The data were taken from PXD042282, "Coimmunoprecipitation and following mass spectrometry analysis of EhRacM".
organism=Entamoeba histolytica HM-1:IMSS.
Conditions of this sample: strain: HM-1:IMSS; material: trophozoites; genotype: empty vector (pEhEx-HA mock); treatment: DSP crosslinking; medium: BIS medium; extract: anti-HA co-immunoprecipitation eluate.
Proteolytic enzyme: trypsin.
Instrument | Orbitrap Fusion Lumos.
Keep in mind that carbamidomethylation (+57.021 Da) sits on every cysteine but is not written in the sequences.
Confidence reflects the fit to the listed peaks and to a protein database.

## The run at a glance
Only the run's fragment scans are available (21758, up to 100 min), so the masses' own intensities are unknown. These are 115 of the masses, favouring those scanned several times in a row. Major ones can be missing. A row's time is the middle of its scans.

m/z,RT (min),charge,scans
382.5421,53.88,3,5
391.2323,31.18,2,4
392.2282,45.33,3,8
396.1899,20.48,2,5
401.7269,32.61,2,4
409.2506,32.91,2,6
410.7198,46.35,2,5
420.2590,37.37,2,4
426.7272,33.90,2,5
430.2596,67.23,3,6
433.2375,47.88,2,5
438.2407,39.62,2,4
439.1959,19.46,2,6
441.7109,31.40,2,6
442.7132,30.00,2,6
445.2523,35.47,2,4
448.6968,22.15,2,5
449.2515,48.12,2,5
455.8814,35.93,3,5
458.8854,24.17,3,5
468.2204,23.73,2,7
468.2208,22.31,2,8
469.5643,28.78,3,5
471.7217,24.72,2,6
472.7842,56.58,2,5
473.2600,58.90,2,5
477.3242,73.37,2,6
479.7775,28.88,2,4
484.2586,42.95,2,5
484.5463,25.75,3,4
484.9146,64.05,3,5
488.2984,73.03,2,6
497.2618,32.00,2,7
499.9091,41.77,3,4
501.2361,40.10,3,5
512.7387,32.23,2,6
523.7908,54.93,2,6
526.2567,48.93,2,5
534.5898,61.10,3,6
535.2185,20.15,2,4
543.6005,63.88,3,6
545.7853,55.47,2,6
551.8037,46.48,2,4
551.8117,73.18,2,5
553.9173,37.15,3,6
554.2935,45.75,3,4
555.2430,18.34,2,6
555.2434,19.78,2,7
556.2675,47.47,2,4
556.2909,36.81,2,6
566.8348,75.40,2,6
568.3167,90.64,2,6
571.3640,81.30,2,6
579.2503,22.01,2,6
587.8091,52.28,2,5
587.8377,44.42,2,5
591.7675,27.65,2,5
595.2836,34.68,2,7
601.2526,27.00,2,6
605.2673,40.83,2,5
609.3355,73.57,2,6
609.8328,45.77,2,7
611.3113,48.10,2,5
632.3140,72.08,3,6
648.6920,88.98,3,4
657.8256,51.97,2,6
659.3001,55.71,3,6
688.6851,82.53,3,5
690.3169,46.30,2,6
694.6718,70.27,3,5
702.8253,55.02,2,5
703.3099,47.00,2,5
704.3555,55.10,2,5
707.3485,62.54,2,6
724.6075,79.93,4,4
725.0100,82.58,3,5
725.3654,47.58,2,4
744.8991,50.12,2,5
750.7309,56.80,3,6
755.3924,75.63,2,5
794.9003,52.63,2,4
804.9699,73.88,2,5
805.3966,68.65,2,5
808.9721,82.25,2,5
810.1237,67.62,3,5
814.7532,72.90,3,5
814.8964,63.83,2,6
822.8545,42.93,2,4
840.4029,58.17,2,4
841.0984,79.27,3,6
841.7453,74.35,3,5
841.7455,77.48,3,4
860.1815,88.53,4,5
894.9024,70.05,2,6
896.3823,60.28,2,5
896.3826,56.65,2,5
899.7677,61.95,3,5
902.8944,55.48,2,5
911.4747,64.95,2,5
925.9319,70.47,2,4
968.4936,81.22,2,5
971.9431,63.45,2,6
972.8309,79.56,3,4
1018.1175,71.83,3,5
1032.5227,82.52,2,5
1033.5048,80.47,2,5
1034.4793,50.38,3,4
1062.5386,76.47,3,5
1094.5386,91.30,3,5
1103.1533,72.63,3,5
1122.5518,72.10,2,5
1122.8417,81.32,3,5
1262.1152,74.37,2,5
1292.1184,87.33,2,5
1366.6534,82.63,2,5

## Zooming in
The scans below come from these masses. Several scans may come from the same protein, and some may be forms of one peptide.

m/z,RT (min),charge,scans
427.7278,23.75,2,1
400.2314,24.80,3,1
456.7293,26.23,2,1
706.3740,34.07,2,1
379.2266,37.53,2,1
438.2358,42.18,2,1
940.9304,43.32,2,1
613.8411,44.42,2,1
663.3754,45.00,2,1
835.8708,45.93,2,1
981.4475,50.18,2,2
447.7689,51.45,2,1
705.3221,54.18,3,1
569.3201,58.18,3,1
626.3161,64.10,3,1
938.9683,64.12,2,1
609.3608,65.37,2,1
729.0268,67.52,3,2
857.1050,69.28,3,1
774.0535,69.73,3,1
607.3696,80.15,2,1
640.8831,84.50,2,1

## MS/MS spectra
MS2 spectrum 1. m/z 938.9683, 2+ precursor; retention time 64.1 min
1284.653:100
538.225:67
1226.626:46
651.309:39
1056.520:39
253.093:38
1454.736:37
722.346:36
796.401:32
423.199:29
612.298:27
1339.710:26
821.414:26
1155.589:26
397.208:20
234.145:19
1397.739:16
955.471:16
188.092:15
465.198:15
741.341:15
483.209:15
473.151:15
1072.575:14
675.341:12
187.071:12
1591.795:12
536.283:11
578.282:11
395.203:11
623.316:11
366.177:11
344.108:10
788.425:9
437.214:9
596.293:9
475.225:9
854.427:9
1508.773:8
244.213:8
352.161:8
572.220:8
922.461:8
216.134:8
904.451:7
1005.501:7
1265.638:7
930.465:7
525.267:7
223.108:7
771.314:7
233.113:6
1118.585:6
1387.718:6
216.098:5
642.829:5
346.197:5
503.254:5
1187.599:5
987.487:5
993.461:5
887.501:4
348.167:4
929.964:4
Shortlist:
  DAVHDIAVTTLESQYSK: 99%
Source protein: Alcohol dehydrogenase, putative (EHI_166490, C4M7F5)
Fragment annotation:
  234.145 y2
  397.208 y3
  525.267 y4
  612.298 y5
  741.341 y6
  854.427 y7
  955.471 y8
  1056.520 y9
  1155.589 y10
  1226.626 y11
  1339.710 y12
  1454.736 y13
  1591.795 y14
  796.401 y14^2+
  187.071 b2
  423.199 b4
  538.225 b5
  651.309 b6
  722.346 b7
  821.414 b8
  922.461 b9
  1265.638 b12
  216.134 y2-H2O
  904.451 b9-H2O
  1005.501 b10-H2O
  503.254 b10-H2O^2+
  1118.585 b11-H2O
  395.203 a4
  623.316 a6
  929.964 precursor-H2O^2+
  216.098 int(SQ)
  253.093 int(HD)
  352.161 int(VHD)
  366.177 int(HDI)
  437.214 int(HDIA)
  930.465 precursor-H2O^2+ M+1

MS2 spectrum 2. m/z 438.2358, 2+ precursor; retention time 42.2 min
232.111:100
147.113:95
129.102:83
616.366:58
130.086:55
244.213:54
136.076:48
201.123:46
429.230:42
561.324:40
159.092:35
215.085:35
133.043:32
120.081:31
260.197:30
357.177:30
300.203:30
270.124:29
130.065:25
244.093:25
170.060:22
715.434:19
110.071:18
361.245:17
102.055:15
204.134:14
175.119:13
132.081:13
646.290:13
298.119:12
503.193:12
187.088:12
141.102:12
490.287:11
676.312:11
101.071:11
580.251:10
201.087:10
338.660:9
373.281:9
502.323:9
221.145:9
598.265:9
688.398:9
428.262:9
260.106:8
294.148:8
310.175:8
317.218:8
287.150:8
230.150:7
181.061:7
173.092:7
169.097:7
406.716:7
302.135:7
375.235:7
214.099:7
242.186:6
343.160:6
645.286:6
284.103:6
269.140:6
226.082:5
Shortlist:
  CVNELLK: 99%
Source protein: VPS9 domain-containing protein (EHI_163600, C4M3U1)
Fragment annotation:
  147.113 y1
  260.197 y2
  373.281 y3
  502.323 y4
  616.366 y5
  715.434 y6
  260.106 b2
  503.193 b4
  129.102 y1-H2O
  130.086 y1-NH3
  242.186 y2-H2O
  598.265 b5-H2O
  133.043 a1
  232.111 a2
  429.230 precursor-H2O^2+
  343.160 int(VNE)
  357.177 int(NEL)
  102.055 imm E

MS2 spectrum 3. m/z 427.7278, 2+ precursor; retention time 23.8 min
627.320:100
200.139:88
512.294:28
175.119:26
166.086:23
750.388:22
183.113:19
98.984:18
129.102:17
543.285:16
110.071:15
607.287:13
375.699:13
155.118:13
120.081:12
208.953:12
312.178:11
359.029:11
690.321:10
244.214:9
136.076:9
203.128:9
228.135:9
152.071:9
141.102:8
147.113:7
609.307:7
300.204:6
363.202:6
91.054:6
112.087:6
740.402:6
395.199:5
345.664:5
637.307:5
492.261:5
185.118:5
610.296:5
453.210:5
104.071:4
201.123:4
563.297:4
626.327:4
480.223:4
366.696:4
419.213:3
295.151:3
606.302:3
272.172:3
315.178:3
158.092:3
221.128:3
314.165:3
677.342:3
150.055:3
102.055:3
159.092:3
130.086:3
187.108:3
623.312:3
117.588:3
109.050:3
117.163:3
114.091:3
Shortlist:
  NIDSIHR: 99%
Source protein: VPS9 domain-containing protein (EHI_163600, C4M3U1)
Fragment annotation:
  175.119 y1
  312.178 y2
  512.294 y4
  627.320 y5
  314.165 y5^2+
  740.402 y6
  228.135 b2
  158.092 y1-NH3
  295.151 y2-NH3
  609.307 y5-H2O
  610.296 y5-NH3
  200.139 a2
  419.213 precursor-NH3^2+
  183.113 int(SI-H2O)
  201.123 int(SI)
  453.210 int(DSIH)
  110.071 imm H
  112.087 imm R-NH3

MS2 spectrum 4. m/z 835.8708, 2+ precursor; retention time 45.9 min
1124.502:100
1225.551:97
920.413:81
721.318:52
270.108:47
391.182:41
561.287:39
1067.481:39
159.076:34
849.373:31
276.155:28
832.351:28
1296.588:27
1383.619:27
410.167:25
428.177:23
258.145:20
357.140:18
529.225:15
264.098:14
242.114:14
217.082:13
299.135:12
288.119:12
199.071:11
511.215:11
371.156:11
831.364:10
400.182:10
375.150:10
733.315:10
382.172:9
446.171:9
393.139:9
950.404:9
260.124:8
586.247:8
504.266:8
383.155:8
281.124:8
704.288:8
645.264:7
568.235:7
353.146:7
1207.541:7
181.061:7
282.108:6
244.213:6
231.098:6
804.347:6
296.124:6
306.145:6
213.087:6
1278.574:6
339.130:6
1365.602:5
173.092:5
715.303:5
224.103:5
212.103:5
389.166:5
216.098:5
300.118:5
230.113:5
Shortlist:
  GTESATGFAQCGIDEK: 99%
Source protein: Alcohol dehydrogenase, putative (EHI_166490, C4M7F5)
Fragment annotation:
  276.155 y2
  391.182 y3
  504.266 y4
  561.287 y5
  721.318 y6
  849.373 y7
  920.413 y8
  1067.481 y9
  1124.502 y10
  1225.551 y11
  1296.588 y12
  1383.619 y13
  159.076 b2
  288.119 b3
  375.150 b4
  258.145 y2-H2O
  704.288 y6-NH3
  831.364 y7-H2O
  832.351 y7-NH3
  1207.541 y11-H2O
  1278.574 y12-H2O
  1365.602 y13-H2O
  270.108 b3-H2O
  357.140 b4-H2O
  428.177 b5-H2O
  529.225 b6-H2O
  586.247 b7-H2O
  733.315 b8-H2O
  804.347 b9-H2O
  260.124 a3
  173.092 int(AT)
  199.071 int(ES-H2O)
  212.103 int(ATG-H2O)
  213.087 int(TE-H2O)
  217.082 int(ES)
  230.113 int(ATG)
  231.098 int(TE)
  306.145 int(TGF)
  389.166 int(TESA)
  446.171 int(CGID)

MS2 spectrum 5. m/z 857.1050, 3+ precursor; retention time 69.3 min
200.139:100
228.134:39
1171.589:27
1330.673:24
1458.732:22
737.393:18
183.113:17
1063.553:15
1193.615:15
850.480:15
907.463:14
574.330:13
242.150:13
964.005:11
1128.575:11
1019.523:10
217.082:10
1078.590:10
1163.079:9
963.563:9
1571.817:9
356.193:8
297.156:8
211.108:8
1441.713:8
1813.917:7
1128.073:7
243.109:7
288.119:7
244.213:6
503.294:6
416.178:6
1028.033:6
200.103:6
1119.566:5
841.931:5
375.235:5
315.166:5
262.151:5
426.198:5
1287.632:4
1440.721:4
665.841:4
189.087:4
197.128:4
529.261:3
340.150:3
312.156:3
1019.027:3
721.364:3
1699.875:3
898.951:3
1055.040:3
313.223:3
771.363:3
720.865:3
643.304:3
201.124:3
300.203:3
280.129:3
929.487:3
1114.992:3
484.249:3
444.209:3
Shortlist:
  NLSEAQINQIQHDDILYAQLSR: 99%
Source protein: VPS9 domain-containing protein (EHI_163600, C4M3U1)
Fragment annotation:
  262.151 y2
  375.235 y3
  503.294 y4
  574.330 y5
  737.393 y6
  850.480 y7
  963.563 y8
  1078.590 y9
  1193.615 y10
  1330.673 y11
  665.841 y11^2+
  1458.732 y12
  1571.817 y13
  1699.875 y14
  1813.917 y15
  907.463 y15^2+
  964.005 y16^2+
  1028.033 y17^2+
  1063.553 y18^2+
  1128.073 y19^2+
  1171.589 y20^2+
  228.134 b2
  315.166 b3
  444.209 b4
  643.304 b6
  1440.721 y12-H2O
  1441.713 y12-NH3
  720.865 y12-H2O^2+
  721.364 y12-NH3^2+
  841.931 y14-NH3^2+
  898.951 y15-NH3^2+
  1019.027 y17-H2O^2+
  1019.523 y17-NH3^2+
  1055.040 y18-NH3^2+
  1119.566 y19-NH3^2+
  1163.079 y20-NH3^2+
  211.108 b2-NH3
  297.156 b3-H2O
  426.198 b4-H2O
  200.139 a2
  183.113 int(LS-H2O)
  189.087 int(SE-CO)
  200.103 int(AQ)
  201.124 int(LS)
  217.082 int(SE)
  242.150 int(QI)
  243.109 int(NQ)
  288.119 int(SEA)
  356.193 int(QIN)
  416.178 int(SEAQ)
  484.249 int(QINQ)
  1128.575 y19^2+ M+1

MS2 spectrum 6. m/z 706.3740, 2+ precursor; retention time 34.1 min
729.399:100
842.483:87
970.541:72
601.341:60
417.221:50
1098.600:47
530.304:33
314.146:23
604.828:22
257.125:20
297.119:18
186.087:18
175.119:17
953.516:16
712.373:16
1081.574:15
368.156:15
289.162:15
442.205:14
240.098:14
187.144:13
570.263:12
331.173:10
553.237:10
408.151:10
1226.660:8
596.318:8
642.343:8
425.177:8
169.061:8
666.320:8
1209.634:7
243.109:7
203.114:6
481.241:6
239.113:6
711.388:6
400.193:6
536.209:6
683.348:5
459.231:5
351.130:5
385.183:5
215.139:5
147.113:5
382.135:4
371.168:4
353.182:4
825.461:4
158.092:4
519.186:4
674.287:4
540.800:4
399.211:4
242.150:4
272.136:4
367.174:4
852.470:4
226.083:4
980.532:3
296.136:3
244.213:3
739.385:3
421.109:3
Shortlist:
  ANQQQIQAIQNR: 99%
Source protein: VPS9 domain-containing protein (EHI_163600, C4M3U1)
Fragment annotation:
  175.119 y1
  289.162 y2
  417.221 y3
  530.304 y4
  601.341 y5
  729.399 y6
  842.483 y7
  970.541 y8
  1098.600 y9
  1226.660 y10
  186.087 b2
  314.146 b3
  442.205 b4
  570.263 b5
  683.348 b6
  272.136 y2-NH3
  399.211 y3-H2O
  400.193 y3-NH3
  712.373 y6-NH3
  825.461 y7-NH3
  953.516 y8-NH3
  1081.574 y9-NH3
  1209.634 y10-NH3
  169.061 b2-NH3
  296.136 b3-H2O
  297.119 b3-NH3
  425.177 b4-NH3
  553.237 b5-NH3
  666.320 b6-NH3
  158.092 a2
  242.150 int(QI)
  243.109 int(NQ)
  257.125 int(QQ)
  371.168 int(NQQ)
  385.183 int(QQQ)

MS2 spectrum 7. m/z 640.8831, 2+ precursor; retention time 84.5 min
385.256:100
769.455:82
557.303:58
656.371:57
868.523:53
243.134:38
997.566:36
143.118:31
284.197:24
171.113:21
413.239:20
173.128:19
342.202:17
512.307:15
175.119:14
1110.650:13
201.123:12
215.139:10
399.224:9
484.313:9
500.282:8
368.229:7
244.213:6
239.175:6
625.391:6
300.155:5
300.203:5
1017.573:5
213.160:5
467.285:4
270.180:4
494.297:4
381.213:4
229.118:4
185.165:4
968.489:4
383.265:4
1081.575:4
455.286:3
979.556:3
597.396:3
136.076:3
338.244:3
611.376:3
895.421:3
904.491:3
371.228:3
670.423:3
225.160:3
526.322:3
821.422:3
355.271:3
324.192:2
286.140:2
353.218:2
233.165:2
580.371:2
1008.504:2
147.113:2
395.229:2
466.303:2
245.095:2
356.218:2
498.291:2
Shortlist:
  GILEVLVGDPLR: 99%
Source protein: VPS9 domain-containing protein (EHI_163600, C4M3U1)
Fragment annotation:
  175.119 y1
  385.256 y3
  500.282 y4
  557.303 y5
  656.371 y6
  769.455 y7
  868.523 y8
  997.566 y9
  1110.650 y10
  171.113 b2
  284.197 b3
  413.239 b4
  512.307 b5
  625.391 b6
  368.229 y3-NH3
  979.556 y9-H2O
  395.229 b4-H2O
  494.297 b5-H2O
  143.118 a2
  484.313 a5
  597.396 a6
  185.165 int(VL-CO)
  201.123 int(EV-CO)
  213.160 int(VL)
  215.139 int(LE-CO)
  229.118 int(EV)
  243.134 int(LE)
  270.180 int(LVG)
  324.192 int(LEV-H2O)
  342.202 int(LEV)
  356.218 int(ILE)
  455.286 int(ILEV)

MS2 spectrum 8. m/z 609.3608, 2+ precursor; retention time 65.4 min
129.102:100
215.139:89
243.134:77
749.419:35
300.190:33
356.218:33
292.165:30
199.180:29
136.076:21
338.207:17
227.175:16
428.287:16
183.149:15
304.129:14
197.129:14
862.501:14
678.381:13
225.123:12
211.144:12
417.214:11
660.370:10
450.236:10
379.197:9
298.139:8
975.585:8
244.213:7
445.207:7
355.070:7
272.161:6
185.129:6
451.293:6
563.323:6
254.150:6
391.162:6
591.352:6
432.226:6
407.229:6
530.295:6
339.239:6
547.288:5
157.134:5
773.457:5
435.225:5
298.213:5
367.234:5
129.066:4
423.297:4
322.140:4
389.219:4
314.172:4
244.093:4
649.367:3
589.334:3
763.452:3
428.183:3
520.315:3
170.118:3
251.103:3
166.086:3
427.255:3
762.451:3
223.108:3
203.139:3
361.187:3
Shortlist:
  EILIASYKPIA: 99%
Source protein: Alcohol dehydrogenase, putative (EHI_166490, C4M7F5)
Fragment annotation:
  203.139 y2
  300.190 y3
  428.287 y4
  591.352 y5
  678.381 y6
  749.419 y7
  862.501 y8
  975.585 y9
  243.134 b2
  356.218 b3
  185.129 y2-H2O
  660.370 y6-H2O
  225.123 b2-H2O
  338.207 b3-H2O
  451.293 b4-H2O
  215.139 a2
  183.149 int(PI-CO)
  199.180 int(IL-CO)
  211.144 int(PI)
  223.108 int(SY-CO)
  227.175 int(IL)
  251.103 int(SY)
  254.150 int(IAS-H2O)
  272.161 int(IAS)
  292.165 int(YK)
  298.213 int(LIA)
  304.129 int(ASY-H2O)
  322.140 int(ASY)
  339.239 int(KPI)
  361.187 int(SYK-H2O)
  379.197 int(SYK)
  389.219 int(YKP)
  435.225 int(IASY)
  450.236 int(ASYK)
  136.076 imm Y

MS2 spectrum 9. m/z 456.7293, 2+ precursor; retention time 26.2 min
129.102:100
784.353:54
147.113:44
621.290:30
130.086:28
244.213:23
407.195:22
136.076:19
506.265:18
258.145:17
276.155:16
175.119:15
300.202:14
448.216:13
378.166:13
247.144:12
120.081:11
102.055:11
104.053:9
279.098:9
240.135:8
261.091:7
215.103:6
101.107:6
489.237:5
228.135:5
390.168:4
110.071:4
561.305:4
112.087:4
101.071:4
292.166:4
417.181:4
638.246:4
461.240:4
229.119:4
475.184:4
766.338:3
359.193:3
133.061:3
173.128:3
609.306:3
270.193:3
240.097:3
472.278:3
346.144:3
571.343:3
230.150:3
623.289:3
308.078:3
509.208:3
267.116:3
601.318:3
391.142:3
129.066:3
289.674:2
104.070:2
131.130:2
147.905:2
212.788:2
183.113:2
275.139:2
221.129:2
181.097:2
Shortlist:
  KYDVMEK: 99%
Source protein: Alcohol dehydrogenase, putative (EHI_166490, C4M7F5)
Fragment annotation:
  147.113 y1
  276.155 y2
  621.290 y5
  784.353 y6
  292.166 b2
  407.195 b3
  506.265 b4
  766.338 b6
  129.102 y1-H2O
  130.086 y1-NH3
  258.145 y2-H2O
  275.139 b2-NH3
  390.168 b3-NH3
  489.237 b4-NH3
  101.107 a1
  448.216 precursor-NH3^2+
  215.103 int(DV)
  261.091 int(ME)
  279.098 int(YD)
  346.144 int(DVM)
  378.166 int(YDV)
  475.184 int(DVME)
  509.208 int(YDVM)
  102.055 imm E
  104.053 imm M
  136.076 imm Y

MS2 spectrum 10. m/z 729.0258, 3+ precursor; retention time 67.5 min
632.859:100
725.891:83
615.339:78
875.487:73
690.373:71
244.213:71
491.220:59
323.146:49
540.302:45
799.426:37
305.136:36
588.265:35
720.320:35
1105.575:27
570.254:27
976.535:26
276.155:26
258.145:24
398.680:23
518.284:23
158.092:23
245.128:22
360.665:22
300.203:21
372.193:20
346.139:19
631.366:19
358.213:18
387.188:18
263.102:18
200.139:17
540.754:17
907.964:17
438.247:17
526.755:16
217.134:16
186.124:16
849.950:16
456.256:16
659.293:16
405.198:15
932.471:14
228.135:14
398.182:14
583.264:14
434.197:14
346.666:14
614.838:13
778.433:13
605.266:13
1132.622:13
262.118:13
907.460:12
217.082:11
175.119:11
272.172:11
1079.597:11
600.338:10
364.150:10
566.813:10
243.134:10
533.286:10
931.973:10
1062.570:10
Shortlist:
  NAHPYHFNVETPFLLEEK: 99%
Source protein: VPS9 domain-containing protein (EHI_163600, C4M3U1)
Fragment annotation:
  276.155 y2
  405.198 y3
  518.284 y4
  631.366 y5
  778.433 y6
  875.487 y7
  438.247 y7^2+
  976.535 y8
  1105.575 y9
  931.973 y15^2+
  323.146 b3
  583.264 b5
  720.320 b6
  360.665 b6^2+
  434.197 b7^2+
  491.220 b8^2+
  540.754 b9^2+
  258.145 y2-H2O
  387.188 y3-H2O
  305.136 b3-H2O
  158.092 a2
  358.213 int(PFL)
  398.182 int(HPY)
  600.338 int(PFLLE)
  659.293 int(PYHFN)
  932.471 y15^2+ M+1

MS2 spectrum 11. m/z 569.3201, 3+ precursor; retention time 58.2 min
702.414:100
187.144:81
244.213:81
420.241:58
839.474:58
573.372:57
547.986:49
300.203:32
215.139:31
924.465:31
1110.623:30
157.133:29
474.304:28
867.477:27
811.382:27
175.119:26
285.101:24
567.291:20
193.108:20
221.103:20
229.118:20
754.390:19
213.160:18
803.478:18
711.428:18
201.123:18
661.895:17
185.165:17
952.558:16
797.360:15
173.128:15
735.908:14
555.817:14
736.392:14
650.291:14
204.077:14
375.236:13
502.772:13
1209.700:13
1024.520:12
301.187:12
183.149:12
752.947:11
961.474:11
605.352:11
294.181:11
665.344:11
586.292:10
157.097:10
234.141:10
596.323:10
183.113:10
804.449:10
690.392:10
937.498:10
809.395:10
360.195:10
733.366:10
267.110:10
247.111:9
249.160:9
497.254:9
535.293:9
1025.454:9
Shortlist:
  HM[Oxidation]VLVSALHEVVISR: 99%
Source protein: VPS9 domain-containing protein (EHI_163600, C4M3U1)
Fragment annotation:
  175.119 y1
  375.236 y3
  474.304 y4
  573.372 y5
  702.414 y6
  839.474 y7
  420.241 y7^2+
  952.558 y8
  1110.623 y10
  555.817 y10^2+
  1209.700 y11
  605.352 y11^2+
  661.895 y12^2+
  711.428 y13^2+
  285.101 b2
  497.254 b4
  596.323 b5
  754.390 b7
  867.477 b8
  502.772 b9^2+
  567.291 b10^2+
  221.103 b2-CH4SO
  665.344 b6-H2O
  690.392 b7-CH4SO
  803.478 b8-CH4SO
  547.986 precursor-CH4SO^3+
  173.128 int(IS-CO)
  183.113 int(IS-H2O)
  185.165 int(VL-CO)
  201.123 int(IS)
  213.160 int(VL)
  229.118 int(EV)
  247.111 int(M[Oxidation]V)
  267.110 int(HE)
  360.195 int(M[Oxidation]VL)

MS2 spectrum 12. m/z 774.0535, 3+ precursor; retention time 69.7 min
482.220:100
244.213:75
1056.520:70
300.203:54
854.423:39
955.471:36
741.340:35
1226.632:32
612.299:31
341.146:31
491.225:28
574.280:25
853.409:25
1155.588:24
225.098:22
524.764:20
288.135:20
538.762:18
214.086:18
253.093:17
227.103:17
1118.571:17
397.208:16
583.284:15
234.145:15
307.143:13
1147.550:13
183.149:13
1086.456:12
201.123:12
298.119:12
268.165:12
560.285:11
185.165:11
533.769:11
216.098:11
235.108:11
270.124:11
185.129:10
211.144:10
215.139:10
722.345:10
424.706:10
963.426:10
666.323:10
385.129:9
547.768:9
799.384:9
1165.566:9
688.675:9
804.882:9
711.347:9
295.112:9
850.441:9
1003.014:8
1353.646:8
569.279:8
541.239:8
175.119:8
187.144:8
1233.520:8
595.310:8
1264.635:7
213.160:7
Against scan 1, this peptide measures about 443.22 Da heavier. The peaks in common include that scan's y3, y5, y6, y7, y8, y9, y10 and y11. Shifted by that mass: that scan's b7 to 1165.566 (b10 here), b8 to 1264.635 (b11 here).
Shortlist:
  EWKDAVHDIAVTTLESQYSK: 99%
Source protein: Alcohol dehydrogenase, putative (EHI_166490, C4M7F5)
Fragment annotation:
  234.145 y2
  397.208 y3
  612.299 y5
  741.340 y6
  854.423 y7
  955.471 y8
  1056.520 y9
  1155.588 y10
  1226.632 y11
  1003.014 y18^2+
  491.225 b8^2+
  547.768 b9^2+
  1165.566 b10
  583.284 b10^2+
  1264.635 b11
  298.119 b2-H2O
  541.239 b4-H2O
  711.347 b6-H2O
  424.706 b7-H2O^2+
  963.426 b8-H2O
  482.220 b8-H2O^2+
  538.762 b9-H2O^2+
  1147.550 b10-H2O
  574.280 b10-H2O^2+
  288.135 a2
  185.129 int(IA)
  187.144 int(TL-CO)
  201.123 int(VT)
  215.139 int(TL)
  216.098 int(SQ)
  225.098 int(HD-CO)
  253.093 int(HD)

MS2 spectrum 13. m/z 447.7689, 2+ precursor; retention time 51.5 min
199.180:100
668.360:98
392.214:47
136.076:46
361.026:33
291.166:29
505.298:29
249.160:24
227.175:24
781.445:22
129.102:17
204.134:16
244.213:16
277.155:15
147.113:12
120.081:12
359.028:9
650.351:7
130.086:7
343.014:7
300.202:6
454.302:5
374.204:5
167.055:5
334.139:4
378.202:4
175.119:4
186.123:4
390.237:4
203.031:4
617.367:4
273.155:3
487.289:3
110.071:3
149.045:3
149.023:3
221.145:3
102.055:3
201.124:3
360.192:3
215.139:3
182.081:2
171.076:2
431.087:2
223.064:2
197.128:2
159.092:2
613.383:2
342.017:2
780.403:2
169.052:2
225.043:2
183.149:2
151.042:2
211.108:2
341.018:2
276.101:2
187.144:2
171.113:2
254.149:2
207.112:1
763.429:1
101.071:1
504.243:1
Shortlist:
  LLYLTSGK: 99%
Source protein: VPS9 domain-containing protein (EHI_163600, C4M3U1)
Fragment annotation:
  147.113 y1
  204.134 y2
  291.166 y3
  392.214 y4
  505.298 y5
  668.360 y6
  781.445 y7
  227.175 b2
  390.237 b3
  129.102 y1-H2O
  130.086 y1-NH3
  186.123 y2-H2O
  273.155 y3-H2O
  374.204 y4-H2O
  487.289 y5-H2O
  650.351 y6-H2O
  763.429 y7-H2O
  199.180 a2
  187.144 int(LT-CO)
  197.128 int(LT-H2O)
  215.139 int(LT)
  249.160 int(LY-CO)
  277.155 int(LY)
  360.192 int(YLT-H2O)
  378.202 int(YLT)
  136.076 imm Y

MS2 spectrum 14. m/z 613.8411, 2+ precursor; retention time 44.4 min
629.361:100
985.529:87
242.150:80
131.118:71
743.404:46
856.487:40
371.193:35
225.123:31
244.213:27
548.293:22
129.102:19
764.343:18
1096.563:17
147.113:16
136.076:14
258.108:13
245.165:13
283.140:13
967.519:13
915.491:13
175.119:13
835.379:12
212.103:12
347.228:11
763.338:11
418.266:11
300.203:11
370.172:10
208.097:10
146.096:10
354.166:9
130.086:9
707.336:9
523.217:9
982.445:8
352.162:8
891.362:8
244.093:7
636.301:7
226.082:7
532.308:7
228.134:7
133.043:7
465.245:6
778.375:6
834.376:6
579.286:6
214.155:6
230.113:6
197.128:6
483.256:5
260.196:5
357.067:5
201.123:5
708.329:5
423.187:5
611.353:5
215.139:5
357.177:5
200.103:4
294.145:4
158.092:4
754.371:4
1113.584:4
Shortlist:
  LQELNPNASIK: 99%
Source protein: VPS9 domain-containing protein (EHI_163600, C4M3U1)
Fragment annotation:
  147.113 y1
  260.196 y2
  347.228 y3
  418.266 y4
  532.308 y5
  629.361 y6
  743.404 y7
  856.487 y8
  985.529 y9
  1113.584 y10
  242.150 b2
  371.193 b3
  129.102 y1-H2O
  130.086 y1-NH3
  611.353 y6-H2O
  967.519 y9-H2O
  1096.563 y10-NH3
  548.293 y10-H2O^2+
  225.123 b2-NH3
  354.166 b3-NH3
  214.155 a2
  201.123 int(SI)
  212.103 int(NP)
  228.134 int(LN)
  230.113 int(QE-CO)
  258.108 int(QE)
  283.140 int(PNA)
  357.177 int(ELN)
  370.172 int(PNAS)
  483.256 int(PNASI)

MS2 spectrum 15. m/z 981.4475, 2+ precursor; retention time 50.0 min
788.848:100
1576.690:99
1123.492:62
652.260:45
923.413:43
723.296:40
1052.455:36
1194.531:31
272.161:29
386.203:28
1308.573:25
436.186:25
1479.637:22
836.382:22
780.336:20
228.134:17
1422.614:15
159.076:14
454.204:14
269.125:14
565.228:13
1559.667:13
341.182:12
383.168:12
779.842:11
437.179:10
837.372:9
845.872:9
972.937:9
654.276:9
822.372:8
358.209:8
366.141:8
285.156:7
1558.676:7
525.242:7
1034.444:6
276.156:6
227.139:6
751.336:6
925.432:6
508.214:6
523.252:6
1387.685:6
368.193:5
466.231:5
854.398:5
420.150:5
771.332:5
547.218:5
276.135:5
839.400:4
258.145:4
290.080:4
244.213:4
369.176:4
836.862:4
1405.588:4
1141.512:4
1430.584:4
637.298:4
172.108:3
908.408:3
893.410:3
Shortlist:
  TGLNPGNNAAESLASECEK: 99%
Source protein: Alcohol dehydrogenase, putative (EHI_166490, C4M7F5)
Fragment annotation:
  276.156 y2
  436.186 y3
  565.228 y4
  652.260 y5
  723.296 y6
  836.382 y7
  923.413 y8
  1052.455 y9
  1123.492 y10
  1194.531 y11
  1308.573 y12
  1422.614 y13
  1479.637 y14
  1576.690 y15
  788.848 y15^2+
  845.872 y16^2+
  159.076 b2
  272.161 b3
  386.203 b4
  839.400 b9
  258.145 y2-H2O
  547.218 y4-H2O
  1034.444 y9-H2O
  1405.588 y13-NH3
  1558.676 y15-H2O
  1559.667 y15-NH3
  779.842 y15-H2O^2+
  780.336 y15-NH3^2+
  836.862 y16-H2O^2+
  368.193 b4-H2O
  369.176 b4-NH3
  466.231 b5-NH3
  523.252 b6-NH3
  637.298 b7-NH3
  751.336 b8-NH3
  822.372 b9-NH3
  893.410 b10-NH3
  358.209 a4
  972.937 precursor-NH3^2+
  228.134 int(LN)
  269.125 int(NPG)
  285.156 int(GLN)
  290.080 int(EC)
  383.168 int(NPGN)
  454.204 int(PGNNA)
  525.242 int(PGNNAA)

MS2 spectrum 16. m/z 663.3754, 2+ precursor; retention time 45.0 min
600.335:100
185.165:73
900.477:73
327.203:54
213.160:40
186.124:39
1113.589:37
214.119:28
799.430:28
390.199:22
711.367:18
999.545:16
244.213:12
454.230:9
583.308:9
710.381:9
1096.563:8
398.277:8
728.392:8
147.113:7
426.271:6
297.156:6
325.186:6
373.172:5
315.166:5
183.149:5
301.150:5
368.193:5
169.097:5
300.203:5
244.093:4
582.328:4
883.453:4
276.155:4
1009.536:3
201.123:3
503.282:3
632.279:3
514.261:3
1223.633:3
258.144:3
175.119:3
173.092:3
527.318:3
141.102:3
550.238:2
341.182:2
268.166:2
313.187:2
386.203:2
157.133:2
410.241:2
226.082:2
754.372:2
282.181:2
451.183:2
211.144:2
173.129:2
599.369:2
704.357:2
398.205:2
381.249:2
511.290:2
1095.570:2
Shortlist:
  LVNVTAQPINEK: 99%
Source protein: VPS9 domain-containing protein (EHI_163600, C4M3U1)
Fragment annotation:
  147.113 y1
  276.155 y2
  390.199 y3
  503.282 y4
  600.335 y5
  728.392 y6
  799.430 y7
  900.477 y8
  999.545 y9
  1113.589 y10
  213.160 b2
  327.203 b3
  426.271 b4
  527.318 b5
  258.144 y2-H2O
  373.172 y3-NH3
  582.328 y5-H2O
  583.308 y5-NH3
  710.381 y6-H2O
  711.367 y6-NH3
  883.453 y8-NH3
  1095.570 y10-H2O
  1096.563 y10-NH3
  185.165 a2
  398.277 a4
  173.092 int(TA)
  173.129 int(VT-CO)
  183.149 int(PI-CO)
  186.124 int(VN-CO)
  201.123 int(VT)
  211.144 int(PI)
  214.119 int(VN)
  226.082 int(NE-H2O)
  244.093 int(NE)
  297.156 int(AQP)
  301.150 int(TAQ)
  313.187 int(VNV)
  315.166 int(NVT)
  325.186 int(PIN)
  386.203 int(NVTA)
  398.205 int(TAQP)
  410.241 int(AQPI)
  454.230 int(PINE)

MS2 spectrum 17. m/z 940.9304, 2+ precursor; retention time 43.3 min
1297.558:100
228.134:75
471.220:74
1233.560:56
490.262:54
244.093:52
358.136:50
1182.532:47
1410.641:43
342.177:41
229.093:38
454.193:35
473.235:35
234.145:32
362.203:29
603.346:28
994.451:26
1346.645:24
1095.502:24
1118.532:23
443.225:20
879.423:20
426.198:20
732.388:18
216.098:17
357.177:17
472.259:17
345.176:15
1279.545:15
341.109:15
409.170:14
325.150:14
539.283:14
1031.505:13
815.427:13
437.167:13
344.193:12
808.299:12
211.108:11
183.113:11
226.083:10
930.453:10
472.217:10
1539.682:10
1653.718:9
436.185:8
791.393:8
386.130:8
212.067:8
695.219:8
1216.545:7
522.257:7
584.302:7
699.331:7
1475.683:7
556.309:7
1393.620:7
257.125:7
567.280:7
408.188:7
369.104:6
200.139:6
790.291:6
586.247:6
Shortlist:
  INNEIDSTDM[Oxidation]EIQQSK: 99%
Source protein: VPS9 domain-containing protein (EHI_163600, C4M3U1)
Fragment annotation:
  234.145 y2
  362.203 y3
  490.262 y4
  603.346 y5
  732.388 y6
  879.423 y7
  994.451 y8
  1095.502 y9
  1182.532 y10
  1297.558 y11
  1410.641 y12
  1539.682 y13
  1653.718 y14
  228.134 b2
  342.177 b3
  471.220 b4
  584.302 b5
  699.331 b6
  344.193 y3-H2O
  345.176 y3-NH3
  473.235 y4-NH3
  815.427 y7-CH4SO
  930.453 y8-CH4SO
  1031.505 y9-CH4SO
  1118.532 y10-CH4SO
  1233.560 y11-CH4SO
  1279.545 y11-H2O
  1346.645 y12-CH4SO
  1393.620 y12-NH3
  1475.683 y13-CH4SO
  211.108 b2-NH3
  325.150 b3-NH3
  454.193 b4-NH3
  567.280 b5-NH3
  200.139 a2
  443.225 a4
  556.309 a5
  216.098 int(QS)
  226.083 int(NE-H2O)
  229.093 int(NN)
  244.093 int(NE)
  257.125 int(QQ)
  357.177 int(NEI)
  358.136 int(NNE)

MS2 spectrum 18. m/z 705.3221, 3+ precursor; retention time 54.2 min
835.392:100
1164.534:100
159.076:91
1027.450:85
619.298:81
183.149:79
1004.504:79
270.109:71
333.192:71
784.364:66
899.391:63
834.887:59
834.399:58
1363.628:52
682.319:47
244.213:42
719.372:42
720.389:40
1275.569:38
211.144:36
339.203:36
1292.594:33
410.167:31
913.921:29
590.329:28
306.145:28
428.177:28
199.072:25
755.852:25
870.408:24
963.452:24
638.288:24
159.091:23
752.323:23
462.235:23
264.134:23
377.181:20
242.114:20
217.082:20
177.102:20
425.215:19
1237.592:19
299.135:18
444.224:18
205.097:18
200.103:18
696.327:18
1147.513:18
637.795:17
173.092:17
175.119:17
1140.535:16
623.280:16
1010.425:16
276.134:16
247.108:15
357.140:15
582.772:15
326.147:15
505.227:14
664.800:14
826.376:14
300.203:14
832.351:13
Against scan 4, the neutral mass is about 443.22 Da heavier. Recurring here: scan 4's b2. Moved by the same mass: that scan's y2 to 719.372 (y5 here), y3 to 834.399 (y6 here), y5 to 1004.504 (y8 here), y6 to 1164.534 (y9 here), y7 to 1292.594 (y10 here).
Shortlist:
  GTESATGFAQCGIDEKEWK: 99%
Source protein: Alcohol dehydrogenase, putative (EHI_166490, C4M7F5)
Fragment annotation:
  333.192 y2
  462.235 y3
  590.329 y4
  719.372 y5
  834.399 y6
  1004.504 y8
  1164.534 y9
  582.772 y9^2+
  1292.594 y10
  1363.628 y11
  682.319 y11^2+
  755.852 y12^2+
  784.364 y13^2+
  834.887 y14^2+
  870.408 y15^2+
  913.921 y16^2+
  159.076 b2
  444.224 y3-H2O
  1147.513 y9-NH3
  1275.569 y10-NH3
  637.795 y10-H2O^2+
  638.288 y10-NH3^2+
  826.376 y14-NH3^2+
  270.109 b3-H2O
  357.140 b4-H2O
  428.177 b5-H2O
  173.092 int(AT)
  177.102 int(GF-CO)
  199.072 int(ES-H2O)
  200.103 int(AQ)
  205.097 int(GF)
  217.082 int(ES)
  276.134 int(GFA)
  306.145 int(TGF)
  377.181 int(ATGF)
  159.091 imm W
  835.392 y14^2+ M+1

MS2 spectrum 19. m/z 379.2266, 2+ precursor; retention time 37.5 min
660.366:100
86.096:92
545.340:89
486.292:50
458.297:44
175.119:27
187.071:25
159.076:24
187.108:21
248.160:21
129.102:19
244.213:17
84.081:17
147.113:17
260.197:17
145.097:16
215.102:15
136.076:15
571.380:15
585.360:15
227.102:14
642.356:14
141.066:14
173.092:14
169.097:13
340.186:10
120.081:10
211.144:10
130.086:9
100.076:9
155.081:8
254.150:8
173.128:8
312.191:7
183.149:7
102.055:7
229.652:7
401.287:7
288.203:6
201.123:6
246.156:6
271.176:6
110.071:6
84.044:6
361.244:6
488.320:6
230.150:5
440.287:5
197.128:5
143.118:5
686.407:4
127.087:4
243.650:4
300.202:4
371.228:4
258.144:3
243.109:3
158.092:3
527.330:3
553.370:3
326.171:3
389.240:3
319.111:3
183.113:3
Shortlist:
  ATVPELK: 95%
Source protein: Alcohol dehydrogenase, putative (EHI_166490, C4M7F5)
Fragment annotation:
  147.113 y1
  260.197 y2
  389.240 y3
  486.292 y4
  243.650 y4^2+
  585.360 y5
  686.407 y6
  173.092 b2
  129.102 y1-H2O
  130.086 y1-NH3
  371.228 y3-H2O
  155.081 b2-H2O
  254.150 b3-H2O
  145.097 a2
  326.171 int(VPE)
  340.186 int(PEL)
  84.044 imm E-H2O
  84.081 imm K-NH3
  86.096 imm L/I
  102.055 imm E

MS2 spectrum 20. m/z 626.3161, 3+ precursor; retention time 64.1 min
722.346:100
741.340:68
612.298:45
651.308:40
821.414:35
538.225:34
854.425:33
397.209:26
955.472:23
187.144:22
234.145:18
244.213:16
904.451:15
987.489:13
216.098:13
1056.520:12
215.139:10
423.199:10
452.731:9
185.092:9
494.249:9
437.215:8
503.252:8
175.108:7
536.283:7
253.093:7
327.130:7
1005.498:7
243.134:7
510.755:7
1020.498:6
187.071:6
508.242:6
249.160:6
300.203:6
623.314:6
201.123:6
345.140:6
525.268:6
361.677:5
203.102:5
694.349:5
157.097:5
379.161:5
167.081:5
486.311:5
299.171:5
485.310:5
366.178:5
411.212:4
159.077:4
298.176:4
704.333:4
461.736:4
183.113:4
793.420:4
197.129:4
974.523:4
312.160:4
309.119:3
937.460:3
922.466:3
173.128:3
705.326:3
The same neutral mass as scan 1, in a different charge state and at about the same time. Shared peaks include that scan's y2, y3, y4, y5, y6, y7, y8 and y9.
Shortlist:
  DAVHDIAVTTLESQYSK: 99%
Source protein: Alcohol dehydrogenase, putative (EHI_166490, C4M7F5)
Fragment annotation:
  234.145 y2
  397.209 y3
  525.268 y4
  612.298 y5
  741.340 y6
  854.425 y7
  955.472 y8
  1056.520 y9
  187.071 b2
  423.199 b4
  538.225 b5
  651.308 b6
  722.346 b7
  361.677 b7^2+
  821.414 b8
  411.212 b8^2+
  922.466 b9
  461.736 b9^2+
  508.242 y4-NH3
  937.460 y8-H2O
  704.333 b7-H2O
  904.451 b9-H2O
  452.731 b9-H2O^2+
  1005.498 b10-H2O
  503.252 b10-H2O^2+
  159.077 a2
  623.314 a6
  694.349 a7
  793.420 a8
  173.128 int(VT-CO)
  175.108 int(TT-CO)
  183.113 int(VT-H2O)
  185.092 int(TT-H2O)
  187.144 int(TL-CO)
  197.129 int(TL-H2O)
  201.123 int(VT)
  203.102 int(TT)
  215.139 int(TL)
  216.098 int(SQ)
  243.134 int(LE)
  253.093 int(HD)
  327.130 int(ESQ-H2O)
  345.140 int(ESQ)
  366.178 int(HDI)
  379.161 int(SQY)
  437.215 int(HDIA)

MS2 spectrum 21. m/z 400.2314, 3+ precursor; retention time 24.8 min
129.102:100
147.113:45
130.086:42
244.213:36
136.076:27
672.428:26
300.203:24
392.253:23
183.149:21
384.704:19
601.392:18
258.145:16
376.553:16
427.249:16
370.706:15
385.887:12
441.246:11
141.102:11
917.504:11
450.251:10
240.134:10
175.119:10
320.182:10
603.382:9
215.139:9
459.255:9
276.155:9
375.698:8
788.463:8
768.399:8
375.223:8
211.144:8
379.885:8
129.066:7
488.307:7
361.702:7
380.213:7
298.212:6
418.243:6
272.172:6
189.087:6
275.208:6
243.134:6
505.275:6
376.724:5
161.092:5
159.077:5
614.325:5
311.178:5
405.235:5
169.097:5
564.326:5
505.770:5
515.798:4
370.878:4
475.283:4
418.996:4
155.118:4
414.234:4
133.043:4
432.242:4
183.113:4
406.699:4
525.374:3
Shortlist:
  APIEGQSQLKK: 99%
Source protein: Alcohol dehydrogenase, putative (EHI_166490, C4M7F5)
Fragment annotation:
  147.113 y1
  275.208 y2
  603.382 y5
  788.463 y7
  917.504 y8
  459.255 y8^2+
  515.798 y9^2+
  564.326 y10^2+
  376.553 y10^3+
  169.097 b2
  129.102 y1-H2O
  130.086 y1-NH3
  450.251 y8-H2O^2+
  141.102 a2
Probable co-eluting peptide: KALIVEK/2 at m/z 400.77, with y2 276.155, y3 375.223, y4 488.307, b5 525.374, y5 601.392, y6 672.428

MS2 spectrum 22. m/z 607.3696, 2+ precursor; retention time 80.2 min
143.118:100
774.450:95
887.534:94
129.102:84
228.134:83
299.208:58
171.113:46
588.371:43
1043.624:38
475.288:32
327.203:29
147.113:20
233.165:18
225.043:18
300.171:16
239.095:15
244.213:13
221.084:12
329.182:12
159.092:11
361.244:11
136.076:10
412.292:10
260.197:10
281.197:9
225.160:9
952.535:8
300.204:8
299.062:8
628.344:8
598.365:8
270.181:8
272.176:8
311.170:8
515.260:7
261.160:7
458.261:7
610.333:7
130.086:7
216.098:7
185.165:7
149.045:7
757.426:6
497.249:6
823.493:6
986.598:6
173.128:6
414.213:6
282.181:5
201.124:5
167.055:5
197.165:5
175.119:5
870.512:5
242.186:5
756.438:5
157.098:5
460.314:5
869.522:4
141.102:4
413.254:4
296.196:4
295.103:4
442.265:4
Shortlist:
  GLGVIWLNTLK: 99%
Source protein: VPS9 domain-containing protein (EHI_163600, C4M3U1)
Fragment annotation:
  147.113 y1
  260.197 y2
  361.244 y3
  475.288 y4
  588.371 y5
  774.450 y6
  887.534 y7
  986.598 y8
  1043.624 y9
  171.113 b2
  228.134 b3
  327.203 b4
  129.102 y1-H2O
  130.086 y1-NH3
  242.186 y2-H2O
  458.261 y4-NH3
  756.438 y6-H2O
  757.426 y6-NH3
  869.522 y7-H2O
  870.512 y7-NH3
  143.118 a2
  299.208 a4
  598.365 precursor-H2O^2+
  157.098 int(GV)
  216.098 int(NT)
  270.181 int(LGV)
  272.176 int(IW-CO)
  300.171 int(IW)
  311.170 int(LNT-H2O)
  329.182 int(LNT)
  413.254 int(IWL)
  414.213 int(WLN)
  442.265 int(LNTL)
  515.260 int(WLNT)
  159.092 imm W

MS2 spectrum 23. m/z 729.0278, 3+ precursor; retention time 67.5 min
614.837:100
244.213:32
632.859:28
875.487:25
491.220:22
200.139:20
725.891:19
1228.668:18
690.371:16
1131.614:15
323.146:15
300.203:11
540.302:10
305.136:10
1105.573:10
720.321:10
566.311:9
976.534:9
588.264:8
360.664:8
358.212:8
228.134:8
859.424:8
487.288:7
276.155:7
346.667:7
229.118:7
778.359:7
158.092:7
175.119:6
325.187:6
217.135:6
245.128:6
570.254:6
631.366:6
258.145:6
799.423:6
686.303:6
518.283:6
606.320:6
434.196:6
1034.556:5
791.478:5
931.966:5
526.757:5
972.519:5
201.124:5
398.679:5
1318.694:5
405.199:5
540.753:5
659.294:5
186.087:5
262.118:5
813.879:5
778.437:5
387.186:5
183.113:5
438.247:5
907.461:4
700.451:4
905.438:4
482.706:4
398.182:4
The same precursor as scan 10 and at about the same time. Shared peaks include scan 10's y4, y5, y6, y7, y7^2+, y8, y9 and y15^2+.
Shortlist:
  NAHPYHFNVETPFLLEEK: 99%
Source protein: VPS9 domain-containing protein (EHI_163600, C4M3U1)
Fragment annotation:
  276.155 y2
  405.199 y3
  518.283 y4
  631.366 y5
  778.437 y6
  875.487 y7
  438.247 y7^2+
  976.534 y8
  1105.573 y9
  1318.694 y11
  931.966 y15^2+
  186.087 b2
  323.146 b3
  720.321 b6
  360.664 b6^2+
  434.196 b7^2+
  491.220 b8^2+
  540.753 b9^2+
  258.145 y2-H2O
  387.186 y3-H2O
  305.136 b3-H2O
  482.706 b8-NH3^2+
  158.092 a2
  358.212 int(PFL)
  398.182 int(HPY)
  659.294 int(PYHFN)

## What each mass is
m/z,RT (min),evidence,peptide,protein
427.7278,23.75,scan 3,NIDSIHR,VPS9 domain-containing protein (C4M3U1)
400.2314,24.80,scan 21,APIEGQSQLKK,"Alcohol dehydrogenase, putative (C4M7F5)"
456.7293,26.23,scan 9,KYDVMEK,"Alcohol dehydrogenase, putative (C4M7F5)"
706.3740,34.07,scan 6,ANQQQIQAIQNR,VPS9 domain-containing protein (C4M3U1)
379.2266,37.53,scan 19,ATVPELK,"Alcohol dehydrogenase, putative (C4M7F5)"
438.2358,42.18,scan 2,CVNELLK,VPS9 domain-containing protein (C4M3U1)
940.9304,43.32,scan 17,INNEIDSTDM[Oxidation]EIQQSK,VPS9 domain-containing protein (C4M3U1)
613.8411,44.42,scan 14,LQELNPNASIK,VPS9 domain-containing protein (C4M3U1)
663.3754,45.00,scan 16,LVNVTAQPINEK,VPS9 domain-containing protein (C4M3U1)
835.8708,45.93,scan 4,GTESATGFAQCGIDEK,"Alcohol dehydrogenase, putative (C4M7F5)"
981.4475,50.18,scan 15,TGLNPGNNAAESLASECEK,"Alcohol dehydrogenase, putative (C4M7F5)"
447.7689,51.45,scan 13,LLYLTSGK,VPS9 domain-containing protein (C4M3U1)
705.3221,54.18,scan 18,GTESATGFAQCGIDEKEWK,"Alcohol dehydrogenase, putative (C4M7F5)"
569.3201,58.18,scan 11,HM[Oxidation]VLVSALHEVVISR,VPS9 domain-containing protein (C4M3U1)
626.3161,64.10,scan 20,DAVHDIAVTTLESQYSK,"Alcohol dehydrogenase, putative (C4M7F5)"
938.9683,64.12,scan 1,DAVHDIAVTTLESQYSK,"Alcohol dehydrogenase, putative (C4M7F5)"
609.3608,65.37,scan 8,EILIASYKPIA,"Alcohol dehydrogenase, putative (C4M7F5)"
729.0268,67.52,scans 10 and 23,NAHPYHFNVETPFLLEEK,VPS9 domain-containing protein (C4M3U1)
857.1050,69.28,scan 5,NLSEAQINQIQHDDILYAQLSR,VPS9 domain-containing protein (C4M3U1)
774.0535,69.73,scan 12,EWKDAVHDIAVTTLESQYSK,"Alcohol dehydrogenase, putative (C4M7F5)"
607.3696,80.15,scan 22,GLGVIWLNTLK,VPS9 domain-containing protein (C4M3U1)
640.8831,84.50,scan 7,GILEVLVGDPLR,VPS9 domain-containing protein (C4M3U1)

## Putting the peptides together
- Scans 1, 4, 8, 9, 12, 15, 18, 19, 20 and 21: 9 peptides of Alcohol dehydrogenase, putative (EHI_166490, C4M7F5). These scans cover residues 315-331, 339-357, 361-396 and 402-419 of its 419 residues.
- Scans 2, 3, 5, 6, 7, 10, 11, 13, 14, 16, 17, 22 and 23: 12 peptides of VPS9 domain-containing protein (EHI_163600, C4M3U1). These scans cover residues 21-35, 40-65, 106-147, 163-178, 192-214, 256-266 and 326-343 of its 628 residues.